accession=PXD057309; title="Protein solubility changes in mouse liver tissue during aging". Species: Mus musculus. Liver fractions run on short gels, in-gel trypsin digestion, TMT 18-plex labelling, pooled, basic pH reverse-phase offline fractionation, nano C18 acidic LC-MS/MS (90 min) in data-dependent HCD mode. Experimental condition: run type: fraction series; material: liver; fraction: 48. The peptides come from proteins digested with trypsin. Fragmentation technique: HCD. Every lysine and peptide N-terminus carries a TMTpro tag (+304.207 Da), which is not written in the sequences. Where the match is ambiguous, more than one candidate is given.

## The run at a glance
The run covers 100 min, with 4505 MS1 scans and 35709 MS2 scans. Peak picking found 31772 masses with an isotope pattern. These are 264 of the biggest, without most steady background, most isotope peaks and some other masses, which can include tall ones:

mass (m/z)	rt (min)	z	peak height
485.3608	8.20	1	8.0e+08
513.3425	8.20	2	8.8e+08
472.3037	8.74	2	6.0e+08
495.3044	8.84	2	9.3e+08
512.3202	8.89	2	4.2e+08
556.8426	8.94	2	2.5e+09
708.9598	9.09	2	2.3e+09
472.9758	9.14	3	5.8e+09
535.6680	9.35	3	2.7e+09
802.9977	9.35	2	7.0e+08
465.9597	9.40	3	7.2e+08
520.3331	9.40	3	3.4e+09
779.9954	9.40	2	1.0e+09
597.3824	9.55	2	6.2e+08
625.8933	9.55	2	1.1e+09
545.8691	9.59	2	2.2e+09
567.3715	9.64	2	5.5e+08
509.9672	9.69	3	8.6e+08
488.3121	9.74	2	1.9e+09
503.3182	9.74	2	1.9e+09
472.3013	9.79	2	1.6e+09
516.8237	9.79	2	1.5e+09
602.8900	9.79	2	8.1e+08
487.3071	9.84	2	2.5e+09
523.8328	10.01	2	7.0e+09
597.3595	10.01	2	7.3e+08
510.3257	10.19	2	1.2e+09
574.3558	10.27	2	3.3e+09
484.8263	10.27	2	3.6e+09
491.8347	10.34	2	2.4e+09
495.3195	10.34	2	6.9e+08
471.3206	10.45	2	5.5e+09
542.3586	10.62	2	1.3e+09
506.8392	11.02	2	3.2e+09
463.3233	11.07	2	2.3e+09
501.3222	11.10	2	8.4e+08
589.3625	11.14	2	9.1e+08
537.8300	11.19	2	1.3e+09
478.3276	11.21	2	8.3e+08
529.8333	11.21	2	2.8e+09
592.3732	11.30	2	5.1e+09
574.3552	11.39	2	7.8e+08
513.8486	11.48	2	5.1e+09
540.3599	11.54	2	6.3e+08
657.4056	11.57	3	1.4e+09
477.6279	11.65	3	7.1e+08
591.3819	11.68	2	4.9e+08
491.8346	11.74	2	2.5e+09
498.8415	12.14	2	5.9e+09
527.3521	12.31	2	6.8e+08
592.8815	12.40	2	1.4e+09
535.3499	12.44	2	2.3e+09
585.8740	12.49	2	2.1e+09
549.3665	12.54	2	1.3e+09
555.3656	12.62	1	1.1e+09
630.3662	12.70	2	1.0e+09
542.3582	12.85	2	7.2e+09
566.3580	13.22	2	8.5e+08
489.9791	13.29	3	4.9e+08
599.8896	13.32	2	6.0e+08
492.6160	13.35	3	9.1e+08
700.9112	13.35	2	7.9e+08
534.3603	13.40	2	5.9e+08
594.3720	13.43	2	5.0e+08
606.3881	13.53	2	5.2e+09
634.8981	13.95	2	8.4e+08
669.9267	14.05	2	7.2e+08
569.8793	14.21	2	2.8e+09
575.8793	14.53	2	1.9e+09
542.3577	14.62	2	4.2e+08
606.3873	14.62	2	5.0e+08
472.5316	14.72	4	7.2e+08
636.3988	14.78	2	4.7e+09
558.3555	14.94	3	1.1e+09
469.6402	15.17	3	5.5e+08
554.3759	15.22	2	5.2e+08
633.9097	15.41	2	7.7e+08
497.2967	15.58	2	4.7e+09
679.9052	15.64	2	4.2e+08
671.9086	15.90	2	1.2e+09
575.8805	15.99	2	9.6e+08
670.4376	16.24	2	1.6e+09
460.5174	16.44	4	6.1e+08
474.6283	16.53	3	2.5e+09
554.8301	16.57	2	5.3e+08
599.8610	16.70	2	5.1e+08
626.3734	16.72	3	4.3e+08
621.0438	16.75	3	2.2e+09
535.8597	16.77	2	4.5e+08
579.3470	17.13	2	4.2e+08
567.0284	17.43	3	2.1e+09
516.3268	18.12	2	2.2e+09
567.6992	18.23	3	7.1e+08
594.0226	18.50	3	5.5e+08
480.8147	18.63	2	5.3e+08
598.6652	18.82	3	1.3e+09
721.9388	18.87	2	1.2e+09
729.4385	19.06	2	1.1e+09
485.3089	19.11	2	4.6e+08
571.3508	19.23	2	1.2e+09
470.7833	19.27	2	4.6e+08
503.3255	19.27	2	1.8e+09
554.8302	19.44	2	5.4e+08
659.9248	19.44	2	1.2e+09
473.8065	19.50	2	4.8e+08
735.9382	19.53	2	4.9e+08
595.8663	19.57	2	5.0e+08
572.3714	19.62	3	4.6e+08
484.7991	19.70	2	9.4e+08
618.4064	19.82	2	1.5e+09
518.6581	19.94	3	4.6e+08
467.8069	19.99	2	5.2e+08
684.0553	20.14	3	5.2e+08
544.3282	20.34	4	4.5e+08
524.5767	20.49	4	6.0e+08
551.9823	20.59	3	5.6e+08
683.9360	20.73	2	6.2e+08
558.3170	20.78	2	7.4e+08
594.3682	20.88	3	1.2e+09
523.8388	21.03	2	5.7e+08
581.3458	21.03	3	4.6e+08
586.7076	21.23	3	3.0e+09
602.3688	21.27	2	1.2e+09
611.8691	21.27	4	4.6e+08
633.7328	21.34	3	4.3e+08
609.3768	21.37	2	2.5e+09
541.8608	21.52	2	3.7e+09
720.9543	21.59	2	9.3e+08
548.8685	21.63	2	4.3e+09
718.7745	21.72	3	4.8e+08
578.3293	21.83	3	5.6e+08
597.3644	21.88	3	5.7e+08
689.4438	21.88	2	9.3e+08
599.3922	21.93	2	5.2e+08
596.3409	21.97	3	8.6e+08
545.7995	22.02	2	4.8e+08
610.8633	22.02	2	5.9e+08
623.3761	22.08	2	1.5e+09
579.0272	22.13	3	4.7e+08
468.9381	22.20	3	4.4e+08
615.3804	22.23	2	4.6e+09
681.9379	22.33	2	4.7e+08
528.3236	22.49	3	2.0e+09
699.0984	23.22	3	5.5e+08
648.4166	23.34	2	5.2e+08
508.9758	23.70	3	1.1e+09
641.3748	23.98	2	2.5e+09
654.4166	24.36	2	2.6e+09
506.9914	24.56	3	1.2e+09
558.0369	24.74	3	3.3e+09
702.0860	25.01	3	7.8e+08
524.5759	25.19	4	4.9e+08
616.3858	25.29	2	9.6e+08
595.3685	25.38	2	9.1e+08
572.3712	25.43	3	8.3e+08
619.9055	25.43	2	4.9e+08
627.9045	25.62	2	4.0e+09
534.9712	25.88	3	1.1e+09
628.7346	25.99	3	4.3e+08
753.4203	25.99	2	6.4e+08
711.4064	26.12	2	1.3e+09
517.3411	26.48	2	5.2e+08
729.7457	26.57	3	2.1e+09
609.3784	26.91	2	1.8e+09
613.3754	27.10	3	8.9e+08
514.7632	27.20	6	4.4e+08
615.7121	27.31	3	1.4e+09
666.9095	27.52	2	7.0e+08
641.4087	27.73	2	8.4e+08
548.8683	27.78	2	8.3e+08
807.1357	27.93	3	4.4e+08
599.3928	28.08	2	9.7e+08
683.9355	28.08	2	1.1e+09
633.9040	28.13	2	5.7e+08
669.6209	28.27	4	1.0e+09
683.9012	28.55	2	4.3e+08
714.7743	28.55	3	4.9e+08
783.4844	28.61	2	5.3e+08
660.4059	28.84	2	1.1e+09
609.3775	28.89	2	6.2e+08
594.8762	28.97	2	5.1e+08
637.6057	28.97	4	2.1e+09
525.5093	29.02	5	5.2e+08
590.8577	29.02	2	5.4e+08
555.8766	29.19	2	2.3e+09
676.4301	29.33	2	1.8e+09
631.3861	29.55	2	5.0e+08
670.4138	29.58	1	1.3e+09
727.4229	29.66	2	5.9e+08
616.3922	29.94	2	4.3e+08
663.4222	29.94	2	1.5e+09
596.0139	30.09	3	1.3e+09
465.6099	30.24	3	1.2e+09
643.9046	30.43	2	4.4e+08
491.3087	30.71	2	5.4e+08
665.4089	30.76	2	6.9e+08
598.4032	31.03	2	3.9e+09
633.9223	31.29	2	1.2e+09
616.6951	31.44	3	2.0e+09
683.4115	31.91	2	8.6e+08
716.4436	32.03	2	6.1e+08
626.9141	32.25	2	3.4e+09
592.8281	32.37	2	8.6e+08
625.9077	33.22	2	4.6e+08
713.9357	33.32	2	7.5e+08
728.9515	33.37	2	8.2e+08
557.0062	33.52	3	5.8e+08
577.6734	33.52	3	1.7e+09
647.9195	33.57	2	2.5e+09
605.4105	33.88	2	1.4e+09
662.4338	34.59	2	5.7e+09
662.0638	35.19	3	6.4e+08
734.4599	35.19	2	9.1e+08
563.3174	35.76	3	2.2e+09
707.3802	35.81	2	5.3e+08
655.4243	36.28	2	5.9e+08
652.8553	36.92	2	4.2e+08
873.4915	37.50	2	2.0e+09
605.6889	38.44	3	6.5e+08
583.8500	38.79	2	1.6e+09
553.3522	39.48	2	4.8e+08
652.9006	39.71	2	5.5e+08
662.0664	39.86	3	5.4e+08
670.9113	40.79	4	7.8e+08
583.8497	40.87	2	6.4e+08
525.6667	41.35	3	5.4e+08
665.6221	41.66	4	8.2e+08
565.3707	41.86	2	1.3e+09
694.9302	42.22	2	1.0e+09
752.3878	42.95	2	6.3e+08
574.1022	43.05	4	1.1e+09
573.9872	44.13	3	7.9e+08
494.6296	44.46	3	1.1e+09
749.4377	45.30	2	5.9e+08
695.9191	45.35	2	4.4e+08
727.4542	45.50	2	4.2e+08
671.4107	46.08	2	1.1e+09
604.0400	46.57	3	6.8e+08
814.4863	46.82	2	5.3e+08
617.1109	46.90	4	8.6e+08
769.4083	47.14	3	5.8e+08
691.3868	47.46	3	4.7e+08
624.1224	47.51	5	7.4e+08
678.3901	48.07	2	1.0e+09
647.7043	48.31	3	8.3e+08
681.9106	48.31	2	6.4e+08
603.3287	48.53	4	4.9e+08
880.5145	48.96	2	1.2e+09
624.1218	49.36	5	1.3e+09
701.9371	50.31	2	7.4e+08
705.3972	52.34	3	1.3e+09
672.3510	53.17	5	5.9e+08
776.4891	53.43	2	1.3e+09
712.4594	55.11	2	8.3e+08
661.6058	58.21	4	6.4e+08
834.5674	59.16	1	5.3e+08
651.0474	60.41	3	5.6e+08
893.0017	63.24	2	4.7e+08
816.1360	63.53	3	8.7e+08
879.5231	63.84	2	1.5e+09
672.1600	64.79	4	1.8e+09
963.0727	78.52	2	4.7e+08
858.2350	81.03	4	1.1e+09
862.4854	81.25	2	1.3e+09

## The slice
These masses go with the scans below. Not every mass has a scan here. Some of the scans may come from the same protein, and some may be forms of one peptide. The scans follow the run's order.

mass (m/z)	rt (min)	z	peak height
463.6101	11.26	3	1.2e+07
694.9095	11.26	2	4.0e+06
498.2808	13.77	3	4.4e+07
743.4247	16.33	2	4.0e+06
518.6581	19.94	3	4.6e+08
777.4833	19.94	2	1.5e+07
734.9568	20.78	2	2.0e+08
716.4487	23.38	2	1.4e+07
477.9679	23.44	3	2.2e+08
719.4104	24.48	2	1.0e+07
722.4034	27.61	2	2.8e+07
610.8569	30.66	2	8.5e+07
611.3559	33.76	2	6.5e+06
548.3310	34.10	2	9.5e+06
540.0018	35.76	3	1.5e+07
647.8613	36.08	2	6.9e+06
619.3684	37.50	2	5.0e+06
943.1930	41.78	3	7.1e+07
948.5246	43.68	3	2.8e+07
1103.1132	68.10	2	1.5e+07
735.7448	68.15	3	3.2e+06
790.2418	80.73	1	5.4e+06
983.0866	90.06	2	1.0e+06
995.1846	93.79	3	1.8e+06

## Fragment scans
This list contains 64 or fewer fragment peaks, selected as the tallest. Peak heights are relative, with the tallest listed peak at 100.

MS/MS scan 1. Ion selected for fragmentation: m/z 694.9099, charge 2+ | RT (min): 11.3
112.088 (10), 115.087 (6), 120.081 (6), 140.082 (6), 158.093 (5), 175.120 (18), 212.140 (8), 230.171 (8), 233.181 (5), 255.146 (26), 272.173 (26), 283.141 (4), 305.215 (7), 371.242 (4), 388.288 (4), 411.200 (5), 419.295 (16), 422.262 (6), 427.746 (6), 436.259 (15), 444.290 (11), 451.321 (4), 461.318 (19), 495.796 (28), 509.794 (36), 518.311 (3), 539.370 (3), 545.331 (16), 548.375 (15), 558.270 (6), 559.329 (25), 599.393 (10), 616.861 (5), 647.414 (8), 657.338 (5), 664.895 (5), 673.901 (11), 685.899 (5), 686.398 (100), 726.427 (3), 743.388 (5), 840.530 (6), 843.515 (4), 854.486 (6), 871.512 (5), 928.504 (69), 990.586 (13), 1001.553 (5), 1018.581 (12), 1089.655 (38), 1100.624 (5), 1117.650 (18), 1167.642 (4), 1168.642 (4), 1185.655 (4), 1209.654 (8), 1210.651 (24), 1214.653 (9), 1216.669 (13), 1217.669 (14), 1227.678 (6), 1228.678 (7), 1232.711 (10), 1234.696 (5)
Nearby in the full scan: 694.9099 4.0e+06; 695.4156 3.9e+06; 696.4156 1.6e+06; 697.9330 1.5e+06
Likeliest peptide: RPANQFVPR
Estimated probability: 0.99
Other possibilities: none in contention
Source protein: Casein kinase II subunit beta (Csnk2b, P67871)
Peak annotations: [(686.40, "p-17(2+)"), (928.50, "y(8)"), (1089.66, "a(7)"), (509.79, "b(6)(2+)"), (255.15, "y(2)-17"), (272.17, "y(2)"), (559.33, "b(7)(2+)"), (461.32, "b(1)"), (175.12, "y(1)"), (1117.65, "b(7)"), (436.26, "b(5)(2+)"), (990.59, "a(6)"), (1018.58, "b(6)"), (112.09, "immonium R-17"), (305.22, "intact tag"), (427.75, "b(5)-17(2+)"), (120.08, "immonium F"), (558.27, "int(PANQF)"), (854.49, "b(5)-17"), (657.34, "int(PANQFV)"), (1001.55, "b(6)-17"), (871.51, "b(5)"), (685.90, "p-18(2+)"), (158.09, "y(1)-17"), (411.20, "int(PANQ)"), (1100.62, "b(7)-17"), (743.39, "y(6)-17"), (371.24, "y(3)"), (283.14, "int(PAN)"), (843.52, "a(5)"), (726.43, "b(4)-17"), (518.31, "y(4)")]

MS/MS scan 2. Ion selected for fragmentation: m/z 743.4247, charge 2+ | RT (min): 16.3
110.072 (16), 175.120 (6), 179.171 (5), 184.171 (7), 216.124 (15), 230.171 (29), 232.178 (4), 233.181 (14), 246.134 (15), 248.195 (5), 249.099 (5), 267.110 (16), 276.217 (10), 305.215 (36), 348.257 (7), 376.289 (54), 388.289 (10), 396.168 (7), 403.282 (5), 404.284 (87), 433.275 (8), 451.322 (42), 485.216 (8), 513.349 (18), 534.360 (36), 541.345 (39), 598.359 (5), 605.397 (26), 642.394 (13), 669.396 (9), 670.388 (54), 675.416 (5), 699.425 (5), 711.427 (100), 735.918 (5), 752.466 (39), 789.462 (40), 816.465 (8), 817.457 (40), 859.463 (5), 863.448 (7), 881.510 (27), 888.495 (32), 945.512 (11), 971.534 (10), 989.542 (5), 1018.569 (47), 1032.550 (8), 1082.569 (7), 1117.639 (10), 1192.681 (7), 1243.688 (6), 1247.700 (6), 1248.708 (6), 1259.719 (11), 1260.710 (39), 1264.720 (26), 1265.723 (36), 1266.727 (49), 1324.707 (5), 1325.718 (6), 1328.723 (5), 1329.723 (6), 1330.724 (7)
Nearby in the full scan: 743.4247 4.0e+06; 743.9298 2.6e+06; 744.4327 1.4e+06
Likeliest peptide: VHEFAM(+15.99)K
Estimated probability: 0.99
Other possibilities: none in contention
Source protein: Probable imidazolonepropionase (Amdhd1, Q9DBA8)
Peak annotations: [(711.43, "p-64(2+)"), (404.28, "b(1)"), (670.39, "b(3)"), (376.29, "a(1)"), (1018.57, "y(6)-64"), (451.32, "y(1)"), (817.46, "b(4)"), (789.46, "a(4)"), (752.47, "y(4)-64"), (541.35, "b(2)"), (534.36, "y(2)-64"), (305.22, "intact tag"), (888.50, "b(5)"), (881.51, "y(5)-64"), (605.40, "y(3)-64"), (513.35, "a(2)"), (110.07, "immonium H"), (642.39, "a(3)"), (945.51, "y(5)"), (971.53, "b(6)-64"), (669.40, "y(3)"), (816.47, "y(4)"), (485.22, "int(HEFA)"), (1082.57, "y(6)"), (598.36, "y(2)")]

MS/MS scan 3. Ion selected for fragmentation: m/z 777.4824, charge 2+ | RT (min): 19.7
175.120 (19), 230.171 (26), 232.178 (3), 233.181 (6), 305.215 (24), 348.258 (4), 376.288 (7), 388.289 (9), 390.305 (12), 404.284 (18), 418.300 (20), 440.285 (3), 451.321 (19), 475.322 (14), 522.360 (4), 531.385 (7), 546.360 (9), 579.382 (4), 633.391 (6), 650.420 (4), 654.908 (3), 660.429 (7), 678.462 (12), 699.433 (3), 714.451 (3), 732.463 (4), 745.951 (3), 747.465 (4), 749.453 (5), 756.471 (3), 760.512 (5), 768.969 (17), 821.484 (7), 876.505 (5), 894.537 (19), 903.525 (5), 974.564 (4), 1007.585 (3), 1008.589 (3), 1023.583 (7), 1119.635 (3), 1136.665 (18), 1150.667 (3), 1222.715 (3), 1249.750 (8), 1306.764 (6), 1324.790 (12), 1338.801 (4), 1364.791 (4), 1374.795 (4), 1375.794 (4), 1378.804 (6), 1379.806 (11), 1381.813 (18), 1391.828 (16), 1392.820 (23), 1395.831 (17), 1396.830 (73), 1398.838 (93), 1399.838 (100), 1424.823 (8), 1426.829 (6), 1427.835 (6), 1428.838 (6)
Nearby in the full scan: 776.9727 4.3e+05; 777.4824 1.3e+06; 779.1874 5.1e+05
Likeliest peptide: LLESEKAR
Estimated probability: 0.99
Other possibilities: none in contention
Source protein: 3-ketoacyl-CoA thiolase A, peroxisomal (Acaa1a, Q921H8)
Peak annotations: [(305.22, "intact tag"), (418.30, "b(1)"), (894.54, "y(5)"), (175.12, "y(1)"), (1136.67, "y(7)"), (768.97, "p-17(2+)"), (678.46, "y(3)"), (390.31, "a(1)"), (531.39, "b(2)"), (1023.58, "y(6)"), (660.43, "b(3)"), (876.51, "b(5)"), (747.47, "b(4)"), (1119.64, "y(7)-17"), (654.91, "b(6)(2+)")]

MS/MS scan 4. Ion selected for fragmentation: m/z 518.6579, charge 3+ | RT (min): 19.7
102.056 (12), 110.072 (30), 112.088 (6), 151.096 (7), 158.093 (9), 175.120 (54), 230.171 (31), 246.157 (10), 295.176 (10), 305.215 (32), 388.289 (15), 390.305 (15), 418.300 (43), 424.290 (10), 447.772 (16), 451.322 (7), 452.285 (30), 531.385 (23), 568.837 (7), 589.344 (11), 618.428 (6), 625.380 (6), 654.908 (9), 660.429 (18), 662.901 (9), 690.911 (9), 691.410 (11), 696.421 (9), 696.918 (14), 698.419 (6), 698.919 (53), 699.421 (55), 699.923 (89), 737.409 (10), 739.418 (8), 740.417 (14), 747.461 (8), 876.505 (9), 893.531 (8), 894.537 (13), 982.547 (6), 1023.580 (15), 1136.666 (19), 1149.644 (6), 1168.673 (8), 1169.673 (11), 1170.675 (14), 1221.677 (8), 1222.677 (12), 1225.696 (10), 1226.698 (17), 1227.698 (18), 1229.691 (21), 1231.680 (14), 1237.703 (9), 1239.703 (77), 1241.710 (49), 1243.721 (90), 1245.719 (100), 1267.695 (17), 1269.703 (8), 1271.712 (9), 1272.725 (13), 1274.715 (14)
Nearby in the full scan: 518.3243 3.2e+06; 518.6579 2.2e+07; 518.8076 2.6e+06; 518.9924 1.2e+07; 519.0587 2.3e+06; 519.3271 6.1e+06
The same neutral mass as scan 3, in a different charge state and at about the same time. The peaks in common include scan 3's b(3), b(4), b(5), b(6)(2+), y(1), y(5), y(6) and y(7).
Likeliest peptide: LLESEKAR
Estimated probability: 0.99
Other possibilities: none in contention
Source protein: 3-ketoacyl-CoA thiolase A, peroxisomal (Acaa1a, Q921H8)
Peak annotations: [(175.12, "y(1)"), (418.30, "b(1)"), (305.22, "intact tag"), (531.39, "b(2)"), (1136.67, "y(7)"), (660.43, "b(3)"), (447.77, "y(5)(2+)"), (390.31, "a(1)"), (1023.58, "y(6)"), (894.54, "y(5)"), (102.06, "immonium E"), (246.16, "y(2)"), (876.51, "b(5)"), (654.91, "b(6)(2+)"), (158.09, "y(1)-17"), (747.46, "b(4)"), (568.84, "y(7)(2+)"), (112.09, "immonium R-17")]

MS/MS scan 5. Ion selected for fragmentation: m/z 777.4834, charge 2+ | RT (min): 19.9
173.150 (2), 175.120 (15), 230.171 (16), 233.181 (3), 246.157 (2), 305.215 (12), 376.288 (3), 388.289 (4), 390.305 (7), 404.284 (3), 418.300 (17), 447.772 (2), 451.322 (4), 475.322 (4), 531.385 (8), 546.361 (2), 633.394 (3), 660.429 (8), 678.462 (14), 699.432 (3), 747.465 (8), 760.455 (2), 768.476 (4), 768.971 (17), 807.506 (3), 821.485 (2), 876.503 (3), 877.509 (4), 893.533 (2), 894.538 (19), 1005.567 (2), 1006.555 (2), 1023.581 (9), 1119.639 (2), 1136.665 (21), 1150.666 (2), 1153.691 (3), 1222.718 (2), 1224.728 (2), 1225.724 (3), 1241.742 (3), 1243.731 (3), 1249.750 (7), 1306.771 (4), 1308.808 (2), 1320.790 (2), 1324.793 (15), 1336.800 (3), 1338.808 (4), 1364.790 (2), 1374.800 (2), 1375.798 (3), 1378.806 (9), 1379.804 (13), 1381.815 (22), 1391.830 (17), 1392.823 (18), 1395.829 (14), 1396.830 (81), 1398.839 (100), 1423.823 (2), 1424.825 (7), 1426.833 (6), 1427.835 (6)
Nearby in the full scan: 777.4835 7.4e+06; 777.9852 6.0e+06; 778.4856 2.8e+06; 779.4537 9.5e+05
Same neutral mass as scan 4, in a different charge state and at about the same time. Recurring here: that scan's b(4), b(5), y(1), y(2), y(5), y(5)(2+), y(6) and y(7).
Likeliest peptide: LLESEKAR
Estimated probability: 0.99
Other possibilities: none in contention
Source protein: 3-ketoacyl-CoA thiolase A, peroxisomal (Acaa1a, Q921H8)
Peak annotations: [(1136.67, "y(7)"), (894.54, "y(5)"), (418.30, "b(1)"), (768.97, "p-17(2+)"), (175.12, "y(1)"), (678.46, "y(3)"), (305.22, "intact tag"), (1023.58, "y(6)"), (660.43, "b(3)"), (747.47, "b(4)"), (531.39, "b(2)"), (390.31, "a(1)"), (768.48, "p-18(2+)"), (877.51, "y(5)-17"), (876.50, "b(5)"), (807.51, "y(4)"), (633.39, "int(EKA)"), (1119.64, "y(7)-17"), (246.16, "y(2)"), (1006.56, "y(6)-17"), (447.77, "y(5)(2+)"), (1308.81, "b(6)"), (1005.57, "y(6)-18")]

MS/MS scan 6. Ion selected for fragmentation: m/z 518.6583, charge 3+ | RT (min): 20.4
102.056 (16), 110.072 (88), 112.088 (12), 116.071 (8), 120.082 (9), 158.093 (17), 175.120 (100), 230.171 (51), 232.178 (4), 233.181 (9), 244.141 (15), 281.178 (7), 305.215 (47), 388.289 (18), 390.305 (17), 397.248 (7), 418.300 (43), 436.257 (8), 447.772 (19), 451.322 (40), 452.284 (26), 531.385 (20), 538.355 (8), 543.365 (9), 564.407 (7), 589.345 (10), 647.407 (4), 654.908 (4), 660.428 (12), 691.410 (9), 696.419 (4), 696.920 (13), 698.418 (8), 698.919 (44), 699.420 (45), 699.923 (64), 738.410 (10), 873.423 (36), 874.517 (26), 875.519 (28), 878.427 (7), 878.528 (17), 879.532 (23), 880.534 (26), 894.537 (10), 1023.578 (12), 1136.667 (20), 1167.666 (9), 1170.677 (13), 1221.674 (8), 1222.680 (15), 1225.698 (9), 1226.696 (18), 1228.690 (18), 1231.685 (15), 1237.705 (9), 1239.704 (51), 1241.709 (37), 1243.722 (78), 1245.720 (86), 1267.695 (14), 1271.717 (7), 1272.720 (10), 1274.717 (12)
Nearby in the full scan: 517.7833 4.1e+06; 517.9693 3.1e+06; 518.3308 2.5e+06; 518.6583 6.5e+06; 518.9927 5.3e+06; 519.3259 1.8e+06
The same neutral mass as scan 5, in a different charge state and at about the same time. The peaks in common include that scan's b(1), b(2), b(3), y(1), y(5), y(5)(2+), y(6) and y(7).
Likeliest peptide: LLESEKAR
Estimated probability: 0.99
Other possibilities: none in contention
Source protein: 3-ketoacyl-CoA thiolase A, peroxisomal (Acaa1a, Q921H8)
Peak annotations: [(175.12, "y(1)"), (305.22, "intact tag"), (418.30, "b(1)"), (531.39, "b(2)"), (1136.67, "y(7)"), (447.77, "y(5)(2+)"), (158.09, "y(1)-17"), (390.31, "a(1)"), (102.06, "immonium E"), (660.43, "b(3)"), (112.09, "immonium R-17"), (1023.58, "y(6)"), (894.54, "y(5)"), (654.91, "b(6)(2+)")]

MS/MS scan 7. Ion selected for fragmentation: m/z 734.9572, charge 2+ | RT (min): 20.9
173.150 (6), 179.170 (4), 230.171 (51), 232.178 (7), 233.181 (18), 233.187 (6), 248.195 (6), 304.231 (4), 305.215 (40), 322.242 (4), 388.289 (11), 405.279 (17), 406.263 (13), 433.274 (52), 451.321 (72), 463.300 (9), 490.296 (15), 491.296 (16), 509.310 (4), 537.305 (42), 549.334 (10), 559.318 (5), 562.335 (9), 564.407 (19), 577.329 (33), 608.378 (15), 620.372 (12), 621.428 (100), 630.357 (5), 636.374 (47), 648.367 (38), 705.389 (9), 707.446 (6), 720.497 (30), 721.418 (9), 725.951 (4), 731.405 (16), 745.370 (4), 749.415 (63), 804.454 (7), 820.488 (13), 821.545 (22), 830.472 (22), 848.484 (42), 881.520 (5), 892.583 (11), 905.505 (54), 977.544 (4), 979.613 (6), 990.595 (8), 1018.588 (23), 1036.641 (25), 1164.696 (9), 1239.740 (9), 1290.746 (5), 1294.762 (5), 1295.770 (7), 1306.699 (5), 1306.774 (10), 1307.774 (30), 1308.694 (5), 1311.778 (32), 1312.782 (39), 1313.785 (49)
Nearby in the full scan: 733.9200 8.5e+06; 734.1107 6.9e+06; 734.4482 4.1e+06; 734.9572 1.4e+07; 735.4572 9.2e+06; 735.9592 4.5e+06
Likeliest peptide: QGSATVGLK
Estimated probability: 0.99
Other possibilities: none in contention
Source protein: Proteasome subunit alpha type-1 (Psma1, Q9R1P4)
Peak annotations: [(621.43, "y(3)"), (451.32, "y(1)"), (749.42, "b(5)"), (905.51, "b(7)"), (433.27, "b(1)"), (848.48, "b(6)"), (305.22, "intact tag"), (648.37, "b(4)"), (577.33, "b(3)"), (720.50, "y(4)"), (1036.64, "y(8)"), (1018.59, "b(8)"), (830.47, "b(6)-18"), (821.55, "y(5)"), (564.41, "y(2)"), (405.28, "a(1)"), (731.41, "b(5)-18"), (490.30, "b(2)"), (820.49, "a(6)"), (620.37, "a(4)"), (892.58, "y(6)"), (549.33, "a(3)"), (721.42, "a(5)"), (990.60, "a(8)"), (979.61, "y(7)"), (559.32, "b(3)-18"), (630.36, "b(4)-18"), (725.95, "p-18(2+)")]

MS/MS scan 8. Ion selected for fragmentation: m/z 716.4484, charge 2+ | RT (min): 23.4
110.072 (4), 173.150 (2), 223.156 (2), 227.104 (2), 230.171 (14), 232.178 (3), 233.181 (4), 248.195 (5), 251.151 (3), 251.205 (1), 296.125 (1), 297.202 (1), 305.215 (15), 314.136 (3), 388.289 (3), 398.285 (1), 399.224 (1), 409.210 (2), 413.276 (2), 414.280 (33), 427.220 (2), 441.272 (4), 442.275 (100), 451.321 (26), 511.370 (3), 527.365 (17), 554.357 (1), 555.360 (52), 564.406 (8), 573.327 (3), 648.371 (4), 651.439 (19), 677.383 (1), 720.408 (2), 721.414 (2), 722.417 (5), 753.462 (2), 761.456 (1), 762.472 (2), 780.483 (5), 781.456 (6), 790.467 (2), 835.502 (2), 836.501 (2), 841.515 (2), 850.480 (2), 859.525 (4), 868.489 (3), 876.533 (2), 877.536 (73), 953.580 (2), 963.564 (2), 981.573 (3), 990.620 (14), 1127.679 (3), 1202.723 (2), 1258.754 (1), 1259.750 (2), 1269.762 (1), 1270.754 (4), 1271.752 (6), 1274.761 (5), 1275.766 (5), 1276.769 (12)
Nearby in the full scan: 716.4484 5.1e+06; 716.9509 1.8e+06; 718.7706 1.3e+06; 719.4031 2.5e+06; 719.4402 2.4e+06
Likeliest peptide: HLPESLK
Estimated probability: 0.99
Other possibilities: none in contention
Source protein: Glycine N-acyltransferase-like protein Keg1 (Keg1, Q9DCY0)
Peak annotations: [(442.28, "b(1)"), (877.54, "y(5)"), (555.36, "b(2)"), (414.28, "a(1)"), (451.32, "y(1)"), (651.44, "y(3)"), (527.37, "a(2)"), (305.22, "intact tag"), (990.62, "y(6)"), (564.41, "y(2)"), (781.46, "b(4)"), (780.48, "y(4)"), (859.53, "y(5)-18"), (110.07, "immonium H"), (314.14, "int(PES)"), (981.57, "b(6)"), (868.49, "b(5)"), (227.10, "int(PE)"), (427.22, "int(LPES)"), (850.48, "b(5)-18"), (753.46, "a(4)"), (963.56, "b(6)-18"), (762.47, "y(4)-18"), (953.58, "a(6)"), (296.13, "int(PES-18)")]

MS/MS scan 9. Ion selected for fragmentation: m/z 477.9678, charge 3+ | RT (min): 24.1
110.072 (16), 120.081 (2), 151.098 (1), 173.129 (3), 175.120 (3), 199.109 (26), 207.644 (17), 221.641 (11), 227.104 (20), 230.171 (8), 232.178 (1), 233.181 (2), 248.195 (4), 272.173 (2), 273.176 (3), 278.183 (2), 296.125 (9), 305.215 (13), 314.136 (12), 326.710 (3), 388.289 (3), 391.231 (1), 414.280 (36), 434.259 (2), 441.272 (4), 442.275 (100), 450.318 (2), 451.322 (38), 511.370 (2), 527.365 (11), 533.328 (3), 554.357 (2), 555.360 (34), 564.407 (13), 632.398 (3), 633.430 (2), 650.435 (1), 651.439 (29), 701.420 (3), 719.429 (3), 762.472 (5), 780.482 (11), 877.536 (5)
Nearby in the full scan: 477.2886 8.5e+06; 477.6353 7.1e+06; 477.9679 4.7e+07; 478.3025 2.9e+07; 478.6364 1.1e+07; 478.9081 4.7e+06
The same neutral mass as scan 8, at another charge. Shared peaks include that scan's b(1), b(2), y(1), y(2), y(3), y(4) and y(5).
Likeliest peptide: HLPESLK
Estimated probability: 0.99
Other possibilities: none in contention
Source protein: Glycine N-acyltransferase-like protein Keg1 (Keg1, Q9DCY0)
Peak annotations: [(442.28, "b(1)"), (451.32, "y(1)"), (414.28, "a(1)"), (555.36, "b(2)"), (651.44, "y(3)"), (199.11, "int(PE-28)"), (227.10, "int(PE)"), (110.07, "immonium H"), (564.41, "y(2)"), (305.22, "intact tag"), (314.14, "int(PES)"), (780.48, "y(4)"), (221.64, "b(1)(2+)"), (527.37, "a(2)"), (296.13, "int(PES-18)"), (877.54, "y(5)"), (762.47, "y(4)-18"), (326.71, "b(3)(2+)"), (278.18, "b(2)(2+)"), (633.43, "y(3)-18"), (391.23, "b(4)(2+)")]

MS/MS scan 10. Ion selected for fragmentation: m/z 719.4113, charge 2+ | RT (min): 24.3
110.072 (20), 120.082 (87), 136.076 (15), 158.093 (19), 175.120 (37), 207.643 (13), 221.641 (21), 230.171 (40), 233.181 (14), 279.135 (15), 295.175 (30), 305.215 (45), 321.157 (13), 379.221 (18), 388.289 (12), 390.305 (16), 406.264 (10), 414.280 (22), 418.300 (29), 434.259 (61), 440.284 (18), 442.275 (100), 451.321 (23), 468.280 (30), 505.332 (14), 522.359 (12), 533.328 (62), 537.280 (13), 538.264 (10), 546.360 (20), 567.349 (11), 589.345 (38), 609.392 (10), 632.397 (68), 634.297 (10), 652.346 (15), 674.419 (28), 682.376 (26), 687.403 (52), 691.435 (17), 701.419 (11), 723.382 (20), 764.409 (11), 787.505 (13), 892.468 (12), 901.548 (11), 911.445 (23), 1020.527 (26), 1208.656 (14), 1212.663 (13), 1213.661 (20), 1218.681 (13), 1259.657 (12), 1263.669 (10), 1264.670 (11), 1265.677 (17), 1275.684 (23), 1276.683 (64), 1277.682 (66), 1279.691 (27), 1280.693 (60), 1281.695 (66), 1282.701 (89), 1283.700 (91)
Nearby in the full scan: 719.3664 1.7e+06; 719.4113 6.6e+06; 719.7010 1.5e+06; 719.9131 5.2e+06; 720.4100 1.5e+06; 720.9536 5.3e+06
Likeliest peptide: LQQLNAQYR
Estimated probability: 0.90
Other possibilities: none in contention
Source protein: 2-oxo-4-hydroxy-4-carboxy-5-ureidoimidazoline decarboxylase (Urad, Q283N4)
Peak annotations: [(305.22, "intact tag"), (175.12, "y(1)"), (418.30, "b(1)"), (674.42, "b(3)"), (1020.53, "y(8)"), (546.36, "b(2)"), (158.09, "y(1)-17"), (390.31, "a(1)"), (136.08, "immonium Y"), (787.51, "b(4)"), (537.28, "y(4)"), (321.16, "y(2)-17"), (892.47, "y(7)"), (901.55, "b(5)"), (764.41, "y(6)"), (634.30, "y(5)-17")]

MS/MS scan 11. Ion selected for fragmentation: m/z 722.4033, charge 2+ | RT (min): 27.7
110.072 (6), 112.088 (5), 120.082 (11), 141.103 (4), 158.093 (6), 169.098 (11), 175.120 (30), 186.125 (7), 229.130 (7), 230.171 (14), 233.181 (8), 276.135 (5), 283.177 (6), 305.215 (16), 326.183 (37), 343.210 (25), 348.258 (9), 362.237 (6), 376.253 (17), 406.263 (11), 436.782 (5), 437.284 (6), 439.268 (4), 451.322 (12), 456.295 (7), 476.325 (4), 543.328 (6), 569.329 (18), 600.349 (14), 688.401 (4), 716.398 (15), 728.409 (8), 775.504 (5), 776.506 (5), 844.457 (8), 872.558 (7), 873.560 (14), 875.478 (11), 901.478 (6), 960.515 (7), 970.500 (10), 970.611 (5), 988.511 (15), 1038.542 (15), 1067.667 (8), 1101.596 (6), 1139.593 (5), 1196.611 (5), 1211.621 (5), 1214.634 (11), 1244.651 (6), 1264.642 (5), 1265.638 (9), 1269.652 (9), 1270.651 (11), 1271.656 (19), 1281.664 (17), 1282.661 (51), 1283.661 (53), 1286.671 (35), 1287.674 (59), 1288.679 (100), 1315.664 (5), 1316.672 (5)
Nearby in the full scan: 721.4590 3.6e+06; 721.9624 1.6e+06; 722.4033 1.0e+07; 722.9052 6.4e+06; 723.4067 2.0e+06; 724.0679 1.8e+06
Likeliest peptide: TYFQGSLPAR
Estimated probability: 0.99
Other possibilities: none in contention
Source protein: 2-iminobutanoate/2-iminopropanoate deaminase (Rida, P52760)
Peak annotations: [(326.18, "y(3)-17"), (175.12, "y(1)"), (343.21, "y(3)"), (569.33, "b(2)"), (305.22, "intact tag"), (716.40, "b(3)"), (988.51, "b(6)"), (1038.54, "y(9)"), (600.35, "y(6)"), (406.26, "b(1)"), (120.08, "immonium F"), (875.48, "y(8)"), (970.50, "b(6)-18"), (844.46, "b(4)"), (728.41, "y(7)"), (456.30, "y(4)"), (229.13, "y(2)-17"), (960.52, "a(6)"), (1101.60, "b(7)"), (901.48, "b(5)"), (543.33, "y(5)"), (158.09, "y(1)-17"), (112.09, "immonium R-17"), (688.40, "a(3)"), (439.27, "y(4)-17")]

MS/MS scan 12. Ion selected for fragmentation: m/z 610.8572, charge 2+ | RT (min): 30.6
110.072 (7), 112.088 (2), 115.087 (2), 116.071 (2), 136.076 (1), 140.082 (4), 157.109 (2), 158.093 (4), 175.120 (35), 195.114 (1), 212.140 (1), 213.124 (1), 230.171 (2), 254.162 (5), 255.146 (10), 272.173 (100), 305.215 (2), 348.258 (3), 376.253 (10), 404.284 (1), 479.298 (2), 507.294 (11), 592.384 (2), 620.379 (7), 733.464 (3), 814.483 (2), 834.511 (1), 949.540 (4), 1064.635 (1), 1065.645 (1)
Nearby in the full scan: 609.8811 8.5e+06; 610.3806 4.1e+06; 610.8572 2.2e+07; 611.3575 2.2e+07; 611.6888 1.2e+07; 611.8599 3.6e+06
Likeliest peptide: AMLLTDPR
Estimated probability: 0.99
Other possibilities: none in contention
Source protein: Flavin-containing monooxygenase 1 (Fmo1, P50285)
Peak annotations: [(272.17, "y(2)"), (175.12, "y(1)"), (507.29, "b(2)"), (376.25, "b(1)"), (255.15, "y(2)-17"), (620.38, "b(3)"), (254.16, "y(2)-18"), (158.09, "y(1)-17"), (949.54, "b(6)"), (733.46, "b(4)"), (348.26, "a(1)"), (305.22, "intact tag"), (112.09, "immonium R-17"), (592.38, "a(3)"), (479.30, "a(2)"), (157.11, "y(1)-18"), (834.51, "b(5)")]

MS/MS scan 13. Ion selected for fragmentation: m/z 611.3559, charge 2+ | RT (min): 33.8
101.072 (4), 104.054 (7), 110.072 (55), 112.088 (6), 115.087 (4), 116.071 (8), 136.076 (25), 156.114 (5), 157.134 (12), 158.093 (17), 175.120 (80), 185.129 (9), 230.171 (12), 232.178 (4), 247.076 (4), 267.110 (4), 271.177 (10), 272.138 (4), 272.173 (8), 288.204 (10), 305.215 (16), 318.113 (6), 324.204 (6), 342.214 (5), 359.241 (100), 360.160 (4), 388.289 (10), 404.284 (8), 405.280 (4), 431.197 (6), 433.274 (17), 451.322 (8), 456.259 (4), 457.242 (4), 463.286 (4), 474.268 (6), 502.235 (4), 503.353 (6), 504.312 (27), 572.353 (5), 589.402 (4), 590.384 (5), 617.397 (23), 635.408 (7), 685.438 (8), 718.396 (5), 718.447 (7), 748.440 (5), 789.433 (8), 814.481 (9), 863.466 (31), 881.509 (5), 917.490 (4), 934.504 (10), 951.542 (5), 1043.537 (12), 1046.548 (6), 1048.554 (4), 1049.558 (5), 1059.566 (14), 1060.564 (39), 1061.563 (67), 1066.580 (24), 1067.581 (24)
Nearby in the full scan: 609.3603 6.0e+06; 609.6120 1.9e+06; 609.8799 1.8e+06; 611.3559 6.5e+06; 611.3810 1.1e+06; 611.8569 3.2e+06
Likeliest peptide: QALMDAIR
Estimated probability: 0.99
Other possibilities: none in contention
Source protein: Protein cordon-bleu (Cobl, Q5NBX1)
Peak annotations: [(359.24, "y(3)"), (175.12, "y(1)"), (863.47, "b(5)"), (504.31, "b(2)"), (617.40, "b(3)"), (158.09, "y(1)-17"), (433.27, "b(1)"), (305.22, "intact tag"), (157.13, "int(AL-28)"), (271.18, "y(2)-17"), (934.50, "b(6)"), (288.20, "y(2)"), (185.13, "int(AL)"), (789.43, "y(7)"), (104.05, "immonium M"), (318.11, "int(MDA)"), (431.20, "int(ALMD)"), (112.09, "immonium R-17"), (474.27, "y(4)"), (748.44, "b(4)"), (342.21, "y(3)-17"), (718.40, "y(6)"), (247.08, "int(MD)"), (589.40, "a(3)"), (405.28, "a(1)"), (457.24, "y(4)-17"), (360.16, "int(LMD)"), (456.26, "y(4)-18"), (101.07, "immonium Q")]
Probable second peptide in the scan: VVSQYHELVVQAR (3+), giving b(2) 503.35, y(5) 572.35, b(3) 590.38, y(6) 685.44, b(4) 718.45, y(7) 814.48, b(5) 881.51, y(8) 951.54

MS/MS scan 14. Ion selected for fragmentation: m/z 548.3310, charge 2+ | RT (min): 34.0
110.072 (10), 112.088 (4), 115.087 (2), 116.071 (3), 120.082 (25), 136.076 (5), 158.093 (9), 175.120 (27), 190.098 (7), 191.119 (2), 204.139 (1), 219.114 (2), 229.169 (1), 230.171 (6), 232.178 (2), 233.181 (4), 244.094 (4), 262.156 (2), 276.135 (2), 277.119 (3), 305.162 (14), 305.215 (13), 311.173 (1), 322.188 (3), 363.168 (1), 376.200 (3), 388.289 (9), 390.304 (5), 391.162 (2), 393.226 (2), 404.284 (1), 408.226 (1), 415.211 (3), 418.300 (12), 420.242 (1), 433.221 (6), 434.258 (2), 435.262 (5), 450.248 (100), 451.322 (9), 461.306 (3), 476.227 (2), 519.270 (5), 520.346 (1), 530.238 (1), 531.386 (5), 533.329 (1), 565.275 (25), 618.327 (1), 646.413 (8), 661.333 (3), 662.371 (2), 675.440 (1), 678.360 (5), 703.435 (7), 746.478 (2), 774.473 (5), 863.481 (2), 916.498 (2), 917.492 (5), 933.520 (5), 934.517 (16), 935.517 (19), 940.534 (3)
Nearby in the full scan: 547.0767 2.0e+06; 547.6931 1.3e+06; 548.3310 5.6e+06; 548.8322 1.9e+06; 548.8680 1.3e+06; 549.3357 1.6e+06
Likeliest peptide: EVIGAFR
Estimated probability: 0.99
Other possibilities: none in contention
Source protein: Olfactory receptor (Or5ac17, Q7TS39)
Peak annotations: [(450.25, "y(4)"), (175.12, "y(1)"), (120.08, "immonium F"), (305.16, "y(2)-17"), (305.22, "intact tag"), (158.09, "y(1)-17"), (646.41, "b(3)"), (703.44, "b(4)"), (433.22, "y(4)-17"), (774.47, "b(5)"), (112.09, "immonium R-17"), (322.19, "y(2)"), (376.20, "y(3)-17"), (434.26, "b(1)"), (746.48, "a(5)"), (219.11, "int(AF)"), (191.12, "int(AF-28)"), (276.14, "int(GAF)"), (393.23, "y(3)"), (533.33, "b(2)"), (675.44, "a(4)")]

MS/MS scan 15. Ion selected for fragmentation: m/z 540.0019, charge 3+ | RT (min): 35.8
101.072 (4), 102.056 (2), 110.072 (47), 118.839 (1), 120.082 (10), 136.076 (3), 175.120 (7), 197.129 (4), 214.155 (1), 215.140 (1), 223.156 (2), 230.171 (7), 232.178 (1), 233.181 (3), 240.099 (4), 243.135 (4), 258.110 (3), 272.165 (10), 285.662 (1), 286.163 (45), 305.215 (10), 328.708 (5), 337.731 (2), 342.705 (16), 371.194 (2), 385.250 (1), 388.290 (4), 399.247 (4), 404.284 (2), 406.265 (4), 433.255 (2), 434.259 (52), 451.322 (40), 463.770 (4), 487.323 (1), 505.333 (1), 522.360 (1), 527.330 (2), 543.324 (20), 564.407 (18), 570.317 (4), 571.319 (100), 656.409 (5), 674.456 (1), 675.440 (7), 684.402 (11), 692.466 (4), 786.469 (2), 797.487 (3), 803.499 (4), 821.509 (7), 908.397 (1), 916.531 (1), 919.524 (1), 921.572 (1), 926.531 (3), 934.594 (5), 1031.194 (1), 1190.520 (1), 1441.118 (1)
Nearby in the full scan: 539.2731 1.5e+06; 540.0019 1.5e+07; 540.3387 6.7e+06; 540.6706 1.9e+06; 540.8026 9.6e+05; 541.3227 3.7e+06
Likeliest peptide: EHILEQLK
Estimated probability: 0.99
Other possibilities: none in contention
Source protein: Intermembrane lipid transfer protein VPS13C (Vps13c, Q8BX70)
Peak annotations: [(571.32, "b(2)"), (434.26, "b(1)"), (110.07, "immonium H"), (286.16, "b(2)(2+)"), (451.32, "y(1)"), (543.32, "a(2)"), (564.41, "y(2)"), (342.71, "b(3)(2+)"), (684.40, "b(3)"), (305.22, "intact tag"), (675.44, "y(3)-17"), (821.51, "y(4)"), (934.59, "y(5)"), (656.41, "a(3)"), (692.47, "y(3)"), (803.50, "y(4)-18"), (406.27, "a(1)"), (243.14, "int(LE)"), (399.25, "b(4)(2+)"), (463.77, "b(5)(2+)"), (240.10, "int(EQ-18)"), (101.07, "immonium Q"), (258.11, "int(EQ)"), (926.53, "b(5)"), (797.49, "b(4)"), (371.19, "int(LEQ)"), (102.06, "immonium E"), (215.14, "int(LE-28)"), (674.46, "y(3)-18")]

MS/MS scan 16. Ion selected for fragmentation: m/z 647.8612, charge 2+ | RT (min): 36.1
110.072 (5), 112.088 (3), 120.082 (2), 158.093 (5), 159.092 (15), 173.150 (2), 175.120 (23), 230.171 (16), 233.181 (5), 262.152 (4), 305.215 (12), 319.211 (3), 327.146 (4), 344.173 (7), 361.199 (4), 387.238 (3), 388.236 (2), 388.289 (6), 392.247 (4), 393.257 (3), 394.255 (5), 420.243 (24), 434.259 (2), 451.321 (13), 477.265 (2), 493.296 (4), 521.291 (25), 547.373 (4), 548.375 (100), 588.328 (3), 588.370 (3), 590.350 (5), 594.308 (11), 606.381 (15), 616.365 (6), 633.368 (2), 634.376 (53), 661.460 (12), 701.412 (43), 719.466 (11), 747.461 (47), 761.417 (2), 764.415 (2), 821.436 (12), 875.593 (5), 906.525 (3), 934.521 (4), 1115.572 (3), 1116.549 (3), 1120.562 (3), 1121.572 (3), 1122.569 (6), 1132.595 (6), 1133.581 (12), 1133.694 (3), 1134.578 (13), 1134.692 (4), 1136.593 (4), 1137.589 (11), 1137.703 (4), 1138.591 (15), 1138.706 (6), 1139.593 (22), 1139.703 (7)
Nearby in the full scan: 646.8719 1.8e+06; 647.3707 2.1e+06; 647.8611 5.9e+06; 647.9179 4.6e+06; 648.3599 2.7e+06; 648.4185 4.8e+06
Likeliest peptide: SSDLGGLWR
Estimated probability: 0.99
Other possibilities: none in contention
Source protein: Flavin-containing monooxygenase 1 (Fmo1, P50285)
Peak annotations: [(701.41, "y(6)"), (175.12, "y(1)"), (159.09, "immonium W"), (305.22, "intact tag"), (821.44, "b(6)"), (594.31, "b(3)"), (344.17, "y(2)-17"), (158.09, "y(1)-17"), (934.52, "b(7)"), (392.25, "b(1)"), (361.20, "y(2)"), (588.33, "y(5)"), (112.09, "immonium R-17"), (906.53, "a(7)"), (764.42, "b(5)")]

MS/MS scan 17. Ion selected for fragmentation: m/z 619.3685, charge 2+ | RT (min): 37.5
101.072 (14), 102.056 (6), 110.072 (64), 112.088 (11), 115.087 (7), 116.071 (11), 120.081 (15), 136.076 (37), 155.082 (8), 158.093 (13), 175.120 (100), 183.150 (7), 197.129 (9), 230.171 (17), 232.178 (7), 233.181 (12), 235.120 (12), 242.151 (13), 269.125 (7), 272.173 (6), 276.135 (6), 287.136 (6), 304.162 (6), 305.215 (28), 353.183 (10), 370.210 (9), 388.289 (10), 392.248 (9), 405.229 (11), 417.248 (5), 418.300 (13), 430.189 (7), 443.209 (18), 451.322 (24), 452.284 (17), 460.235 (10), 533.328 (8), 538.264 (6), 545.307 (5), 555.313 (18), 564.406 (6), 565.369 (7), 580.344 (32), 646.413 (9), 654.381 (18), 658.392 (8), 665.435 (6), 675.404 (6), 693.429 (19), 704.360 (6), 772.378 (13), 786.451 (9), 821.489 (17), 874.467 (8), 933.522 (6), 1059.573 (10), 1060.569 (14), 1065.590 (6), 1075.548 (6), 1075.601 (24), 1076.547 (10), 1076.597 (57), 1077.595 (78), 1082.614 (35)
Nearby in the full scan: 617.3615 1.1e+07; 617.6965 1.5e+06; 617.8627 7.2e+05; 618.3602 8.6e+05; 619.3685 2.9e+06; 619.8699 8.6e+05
Likeliest peptide: FQLQIER
Estimated probability: 0.99
Other possibilities: none in contention
Source protein: Mitochondrial thiamine pyrophosphate carrier (Slc25a19, Q9DAM5)
Peak annotations: [(175.12, "y(1)"), (580.34, "b(2)"), (305.22, "intact tag"), (693.43, "b(3)"), (452.28, "b(1)"), (821.49, "b(4)"), (120.08, "immonium F"), (101.07, "immonium Q"), (158.09, "y(1)-17"), (112.09, "immonium R-17"), (786.45, "y(6)"), (370.21, "int(QLQ)"), (658.39, "y(5)"), (287.14, "y(2)-17"), (102.06, "immonium E"), (665.44, "a(3)"), (304.16, "y(2)"), (545.31, "y(4)"), (417.25, "y(3)")]

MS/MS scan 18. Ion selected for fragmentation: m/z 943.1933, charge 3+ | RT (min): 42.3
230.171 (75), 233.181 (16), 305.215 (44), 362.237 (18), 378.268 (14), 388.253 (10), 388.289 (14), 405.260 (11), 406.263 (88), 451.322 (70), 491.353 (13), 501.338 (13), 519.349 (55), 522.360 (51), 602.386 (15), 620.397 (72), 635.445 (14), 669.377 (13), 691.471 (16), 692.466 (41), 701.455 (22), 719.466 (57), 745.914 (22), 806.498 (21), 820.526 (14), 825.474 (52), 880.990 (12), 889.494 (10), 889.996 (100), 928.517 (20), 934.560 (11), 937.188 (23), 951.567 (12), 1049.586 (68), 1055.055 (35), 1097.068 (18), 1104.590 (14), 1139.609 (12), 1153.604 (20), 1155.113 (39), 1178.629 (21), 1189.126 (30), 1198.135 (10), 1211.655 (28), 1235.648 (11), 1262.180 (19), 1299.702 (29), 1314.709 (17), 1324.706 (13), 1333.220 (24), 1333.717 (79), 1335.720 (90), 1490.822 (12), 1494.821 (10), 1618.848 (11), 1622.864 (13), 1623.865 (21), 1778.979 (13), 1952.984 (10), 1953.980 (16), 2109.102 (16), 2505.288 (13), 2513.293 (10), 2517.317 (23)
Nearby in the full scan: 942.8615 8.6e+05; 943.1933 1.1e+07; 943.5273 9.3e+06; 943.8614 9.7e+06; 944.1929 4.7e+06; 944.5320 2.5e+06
Likeliest peptide: TITVSQDEGVRPSTTMQGLAK
Estimated probability: 0.99
Other possibilities: none in contention
Source protein: 3-ketoacyl-CoA thiolase A, peroxisomal (Acaa1a, Q921H8) (or a close relative)
Peak annotations: [(890.00, "y(14)(2+)"), (406.26, "b(1)"), (620.40, "b(3)"), (451.32, "y(1)"), (1049.59, "b(7)"), (719.47, "b(4)"), (519.35, "b(2)"), (825.47, "y(13)(2+)"), (522.36, "y(2)"), (305.22, "intact tag"), (692.47, "y(4)"), (1155.11, "y(19)(2+)"), (1055.06, "y(17)(2+)"), (1189.13, "b(20)(2+)"), (1211.66, "y(20)(2+)"), (937.19, "p-18(3+)"), (745.91, "b(11)(2+)"), (701.46, "b(4)-18"), (806.50, "b(5)"), (1178.63, "b(8)"), (1153.60, "b(19)(2+)"), (1097.07, "b(18)(2+)"), (2109.10, "y(17)"), (691.47, "a(4)"), (602.39, "b(3)-18"), (378.27, "a(1)"), (635.45, "y(3)"), (1104.59, "y(18)(2+)"), (820.53, "y(5)"), (1778.98, "y(14)"), (491.35, "a(2)"), (501.34, "b(2)-18"), (669.38, "y(10)(2+)"), (951.57, "y(6)"), (880.99, "y(14)-18(2+)"), (1490.82, "b(11)"), (1235.65, "b(9)"), (934.56, "b(6)")]

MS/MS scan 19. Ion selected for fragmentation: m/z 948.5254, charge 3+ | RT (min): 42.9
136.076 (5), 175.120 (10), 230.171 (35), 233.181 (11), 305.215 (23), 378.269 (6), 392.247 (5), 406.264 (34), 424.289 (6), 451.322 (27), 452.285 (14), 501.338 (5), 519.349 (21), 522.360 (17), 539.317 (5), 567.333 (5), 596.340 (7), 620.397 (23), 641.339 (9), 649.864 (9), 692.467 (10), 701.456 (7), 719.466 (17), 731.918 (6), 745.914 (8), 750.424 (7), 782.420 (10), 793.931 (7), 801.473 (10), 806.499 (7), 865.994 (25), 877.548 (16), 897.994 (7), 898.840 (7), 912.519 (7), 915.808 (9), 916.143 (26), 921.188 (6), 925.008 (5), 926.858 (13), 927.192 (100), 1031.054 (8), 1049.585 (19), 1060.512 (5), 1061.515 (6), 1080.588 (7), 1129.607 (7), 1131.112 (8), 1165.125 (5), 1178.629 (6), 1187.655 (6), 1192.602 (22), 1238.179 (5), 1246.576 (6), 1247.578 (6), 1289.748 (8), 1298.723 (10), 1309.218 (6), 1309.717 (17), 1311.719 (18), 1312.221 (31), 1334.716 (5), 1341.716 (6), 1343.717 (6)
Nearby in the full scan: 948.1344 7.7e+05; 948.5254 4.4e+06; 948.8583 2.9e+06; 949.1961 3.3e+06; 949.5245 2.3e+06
Against scan 18, the neutral mass is about 16.00 Da heavier. The peaks in common include that scan's b(4), b(5), b(7), b(8), b(11)(2+), y(1), y(2) and y(4). Shifted by that mass, divided by the ion's charge: scan 18's y(14)(2+) to 897.99.
Likeliest peptide: TITVSQDEGVRPSTTM(+15.99)QGLAK
Estimated probability: 0.99
Other possibilities: none in contention
Source protein: 3-ketoacyl-CoA thiolase A, peroxisomal (Acaa1a, Q921H8) (or a close relative)
Peak annotations: [(927.19, "p-64(3+)"), (406.26, "b(1)"), (451.32, "y(1)"), (865.99, "y(14)-64(2+)"), (305.22, "intact tag"), (620.40, "b(3)"), (519.35, "b(2)"), (1049.59, "b(7)"), (522.36, "y(2)"), (719.47, "b(4)"), (692.47, "y(4)"), (745.91, "b(11)(2+)"), (1289.75, "y(10)-64"), (701.46, "b(4)-18"), (897.99, "y(14)(2+)"), (806.50, "b(5)"), (1178.63, "b(8)"), (378.27, "a(1)"), (1334.72, "b(10)"), (501.34, "b(2)-18")]

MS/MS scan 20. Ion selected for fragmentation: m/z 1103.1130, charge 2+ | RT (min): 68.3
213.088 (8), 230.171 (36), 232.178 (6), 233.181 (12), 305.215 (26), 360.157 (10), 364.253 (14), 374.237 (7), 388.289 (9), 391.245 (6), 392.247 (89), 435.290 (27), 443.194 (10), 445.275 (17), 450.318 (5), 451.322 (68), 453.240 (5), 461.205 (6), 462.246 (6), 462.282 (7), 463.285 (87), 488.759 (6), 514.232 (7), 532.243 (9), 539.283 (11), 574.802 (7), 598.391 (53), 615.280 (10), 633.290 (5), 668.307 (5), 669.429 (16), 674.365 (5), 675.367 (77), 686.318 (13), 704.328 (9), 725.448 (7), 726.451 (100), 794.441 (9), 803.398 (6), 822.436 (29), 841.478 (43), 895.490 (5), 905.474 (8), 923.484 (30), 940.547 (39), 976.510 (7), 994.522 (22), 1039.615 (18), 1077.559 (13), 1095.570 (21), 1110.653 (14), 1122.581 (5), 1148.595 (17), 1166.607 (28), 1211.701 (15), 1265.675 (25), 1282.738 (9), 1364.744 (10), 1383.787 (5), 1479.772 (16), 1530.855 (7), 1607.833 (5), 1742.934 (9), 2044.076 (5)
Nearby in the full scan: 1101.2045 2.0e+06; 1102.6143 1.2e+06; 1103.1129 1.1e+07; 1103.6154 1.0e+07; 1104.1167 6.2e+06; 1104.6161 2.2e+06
Likeliest peptide: SAPDFTATAVVDGAFK
Estimated probability: 0.99
Other possibilities: none in contention
Source protein: Peroxiredoxin-2 (Prdx2, Q61171)
Peak annotations: [(726.45, "y(4)"), (392.25, "b(1)"), (463.29, "b(2)"), (675.37, "b(4)"), (451.32, "y(1)"), (598.39, "y(2)"), (841.48, "y(5)"), (940.55, "y(6)"), (923.48, "b(6)"), (822.44, "b(5)"), (1166.61, "b(9)"), (435.29, "a(2)"), (305.22, "intact tag"), (1265.68, "b(10)"), (994.52, "b(7)"), (1095.57, "b(8)"), (1039.62, "y(7)"), (1148.60, "b(9)-18"), (445.28, "b(2)-18"), (669.43, "y(3)"), (1479.77, "b(12)"), (1211.70, "y(9)"), (364.25, "a(1)"), (1110.65, "y(8)"), (1077.56, "b(8)-18"), (360.16, "int(PDF)"), (1364.74, "b(11)"), (1282.74, "y(10)"), (794.44, "a(5)"), (1742.93, "y(14)"), (532.24, "int(PDFTA)"), (213.09, "int(PD)"), (905.47, "b(6)-18"), (1530.86, "y(12)"), (976.51, "b(7)-18"), (461.21, "int(PDFT)"), (1607.83, "b(14)"), (1383.79, "y(11)"), (633.29, "int(PDFTAT)"), (895.49, "a(6)")]

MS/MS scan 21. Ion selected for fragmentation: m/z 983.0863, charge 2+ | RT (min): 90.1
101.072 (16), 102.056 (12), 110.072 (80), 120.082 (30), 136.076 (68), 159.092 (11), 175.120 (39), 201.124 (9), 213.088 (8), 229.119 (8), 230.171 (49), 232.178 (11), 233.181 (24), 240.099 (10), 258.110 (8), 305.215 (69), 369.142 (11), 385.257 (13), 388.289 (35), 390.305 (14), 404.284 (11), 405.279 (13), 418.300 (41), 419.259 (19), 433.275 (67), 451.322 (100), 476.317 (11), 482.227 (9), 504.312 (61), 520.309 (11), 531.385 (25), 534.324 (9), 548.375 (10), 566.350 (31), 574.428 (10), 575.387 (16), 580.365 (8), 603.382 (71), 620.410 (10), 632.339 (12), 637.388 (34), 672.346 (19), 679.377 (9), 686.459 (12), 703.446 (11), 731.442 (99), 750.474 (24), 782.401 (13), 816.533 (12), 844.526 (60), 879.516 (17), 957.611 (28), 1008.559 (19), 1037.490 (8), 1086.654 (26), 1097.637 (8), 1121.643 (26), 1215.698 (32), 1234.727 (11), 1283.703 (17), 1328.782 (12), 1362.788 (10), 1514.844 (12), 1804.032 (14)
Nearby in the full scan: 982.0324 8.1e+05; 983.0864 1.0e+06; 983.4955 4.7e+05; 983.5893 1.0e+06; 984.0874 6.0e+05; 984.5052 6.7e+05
Likeliest peptide: QAVQILEELADK
Estimated probability: 0.99
Other possibilities: none in contention
Source protein: Endophilin-A2 (Sh3gl1, Q62419)
Peak annotations: [(451.32, "y(1)"), (731.44, "b(4)"), (603.38, "b(3)"), (305.22, "intact tag"), (433.28, "b(1)"), (504.31, "b(2)"), (844.53, "b(5)"), (637.39, "y(3)"), (1215.70, "b(8)"), (566.35, "y(2)"), (957.61, "b(6)"), (1086.65, "b(7)"), (1121.64, "y(7)"), (750.47, "y(4)"), (1008.56, "y(6)"), (879.52, "y(5)"), (575.39, "a(3)"), (101.07, "immonium Q"), (405.28, "a(1)"), (102.06, "immonium E"), (1328.78, "b(9)"), (1514.84, "b(11)"), (816.53, "a(5)"), (1234.73, "y(8)"), (703.45, "a(4)"), (476.32, "a(2)"), (1362.79, "y(9)")]

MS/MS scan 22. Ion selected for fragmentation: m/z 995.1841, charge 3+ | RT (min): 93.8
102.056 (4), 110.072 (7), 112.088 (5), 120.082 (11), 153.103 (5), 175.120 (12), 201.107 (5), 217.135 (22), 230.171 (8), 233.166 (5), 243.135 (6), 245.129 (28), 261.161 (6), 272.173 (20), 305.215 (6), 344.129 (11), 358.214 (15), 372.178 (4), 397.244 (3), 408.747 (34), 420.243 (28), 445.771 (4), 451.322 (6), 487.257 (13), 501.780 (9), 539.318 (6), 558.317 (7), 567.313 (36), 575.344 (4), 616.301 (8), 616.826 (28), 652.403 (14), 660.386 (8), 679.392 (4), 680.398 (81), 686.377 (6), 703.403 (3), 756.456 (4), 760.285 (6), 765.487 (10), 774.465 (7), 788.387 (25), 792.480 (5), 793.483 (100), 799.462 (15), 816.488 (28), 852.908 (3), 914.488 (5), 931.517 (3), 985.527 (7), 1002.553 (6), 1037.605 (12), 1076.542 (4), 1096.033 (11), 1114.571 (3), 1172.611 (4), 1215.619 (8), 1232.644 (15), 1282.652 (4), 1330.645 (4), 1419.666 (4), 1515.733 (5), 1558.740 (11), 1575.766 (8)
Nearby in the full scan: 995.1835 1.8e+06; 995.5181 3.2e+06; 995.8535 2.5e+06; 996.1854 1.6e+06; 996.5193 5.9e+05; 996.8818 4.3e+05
Likeliest peptide: DFLLPFLEEPMDTEADLQFRPR
Estimated probability: 0.99
Other possibilities: none in contention
Source protein: 26S proteasome non-ATPase regulatory subunit 3 (Psmd3, P14685)
Peak annotations: [(793.48, "b(4)"), (680.40, "b(3)"), (567.31, "b(2)"), (408.75, "y(6)(2+)"), (245.13, "int(PF)"), (420.24, "b(1)"), (816.49, "y(6)"), (616.83, "y(10)(2+)"), (788.39, "y(13)(2+)"), (217.14, "int(PF-28)"), (272.17, "y(2)"), (799.46, "y(6)-17"), (358.21, "int(LPF)"), (1232.64, "y(10)"), (652.40, "a(3)"), (487.26, "int(PFLE)"), (175.12, "y(1)"), (1037.61, "b(6)"), (1096.03, "y(18)(2+)"), (120.08, "immonium F"), (344.13, "int(PMD)"), (1558.74, "y(13)-17"), (765.49, "a(4)"), (501.78, "y(8)(2+)"), (1215.62, "y(10)-17"), (1575.77, "y(13)"), (616.30, "int(PFLEE)"), (985.53, "y(8)-17"), (558.32, "y(4)-17"), (243.14, "int(LE)"), (539.32, "a(2)"), (261.16, "int(FL)"), (686.38, "y(5)-17"), (1002.55, "y(8)"), (305.22, "intact tag"), (233.17, "int(FL-28)"), (914.49, "y(7)-17"), (112.09, "immonium R-17"), (1282.65, "y(21)(2+)"), (575.34, "y(4)"), (372.18, "int(LEE)"), (1330.65, "y(11)-17"), (102.06, "immonium E"), (931.52, "y(7)"), (852.91, "y(14)(2+)"), (1114.57, "y(9)-17"), (703.40, "y(5)")]

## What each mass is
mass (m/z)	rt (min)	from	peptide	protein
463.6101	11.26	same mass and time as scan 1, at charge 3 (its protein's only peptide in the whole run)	RPANQFVPR	Csnk2b (rests on one peptide)
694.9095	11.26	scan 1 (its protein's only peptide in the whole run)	RPANQFVPR	Csnk2b (rests on one peptide)
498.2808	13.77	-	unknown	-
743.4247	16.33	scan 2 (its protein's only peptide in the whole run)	VHEFAM(+15.99)K	Amdhd1 (rests on one peptide)
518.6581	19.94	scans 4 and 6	LLESEKAR	Acaa1a
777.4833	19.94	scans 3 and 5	LLESEKAR	Acaa1a
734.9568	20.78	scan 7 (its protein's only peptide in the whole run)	QGSATVGLK	Psma1 (rests on one peptide)
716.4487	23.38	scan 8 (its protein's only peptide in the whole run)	HLPESLK	Keg1 (rests on one peptide)
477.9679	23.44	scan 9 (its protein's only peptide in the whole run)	HLPESLK	Keg1 (rests on one peptide)
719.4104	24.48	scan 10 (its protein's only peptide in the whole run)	LQQLNAQYR	Urad (rests on one peptide)
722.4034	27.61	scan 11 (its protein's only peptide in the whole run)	TYFQGSLPAR	Rida (rests on one peptide)
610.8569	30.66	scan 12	AMLLTDPR	Fmo1
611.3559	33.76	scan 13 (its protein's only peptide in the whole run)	QALMDAIR	Cobl (rests on one peptide)
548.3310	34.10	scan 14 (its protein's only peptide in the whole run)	EVIGAFR	Or5ac17 (rests on one peptide)
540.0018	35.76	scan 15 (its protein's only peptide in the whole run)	EHILEQLK	Vps13c (rests on one peptide)
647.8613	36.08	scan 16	SSDLGGLWR	Fmo1
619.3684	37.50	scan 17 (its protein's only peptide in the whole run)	FQLQIER	Slc25a19 (rests on one peptide)
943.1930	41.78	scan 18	TITVSQDEGVRPSTTMQGLAK	Acaa1a (or a close relative)
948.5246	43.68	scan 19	TITVSQDEGVRPSTTM(+15.99)QGLAK	Acaa1a (or a close relative)
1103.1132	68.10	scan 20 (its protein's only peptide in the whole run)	SAPDFTATAVVDGAFK	Prdx2 (rests on one peptide)
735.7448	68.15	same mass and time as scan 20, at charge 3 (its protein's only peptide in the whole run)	SAPDFTATAVVDGAFK	Prdx2 (rests on one peptide)
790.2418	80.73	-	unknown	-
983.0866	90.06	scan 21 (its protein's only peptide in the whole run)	QAVQILEELADK	Sh3gl1 (rests on one peptide)
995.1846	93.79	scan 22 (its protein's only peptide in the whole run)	DFLLPFLEEPMDTEADLQFRPR	Psmd3 (rests on one peptide)

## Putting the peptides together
- Scans 3, 4, 5, 6, 18 and 19: 2 peptides of 3-ketoacyl-CoA thiolase A, peroxisomal (Acaa1a, Q921H8). These scans cover residues 168-175 and 239-259 of its 424 residues. 1 of the peptides could also come from a close relative.
- Scans 12 and 16: 2 peptides of Flavin-containing monooxygenase 1 (Fmo1, P50285). These scans cover residues 34-42 and 451-458 of its 532 residues.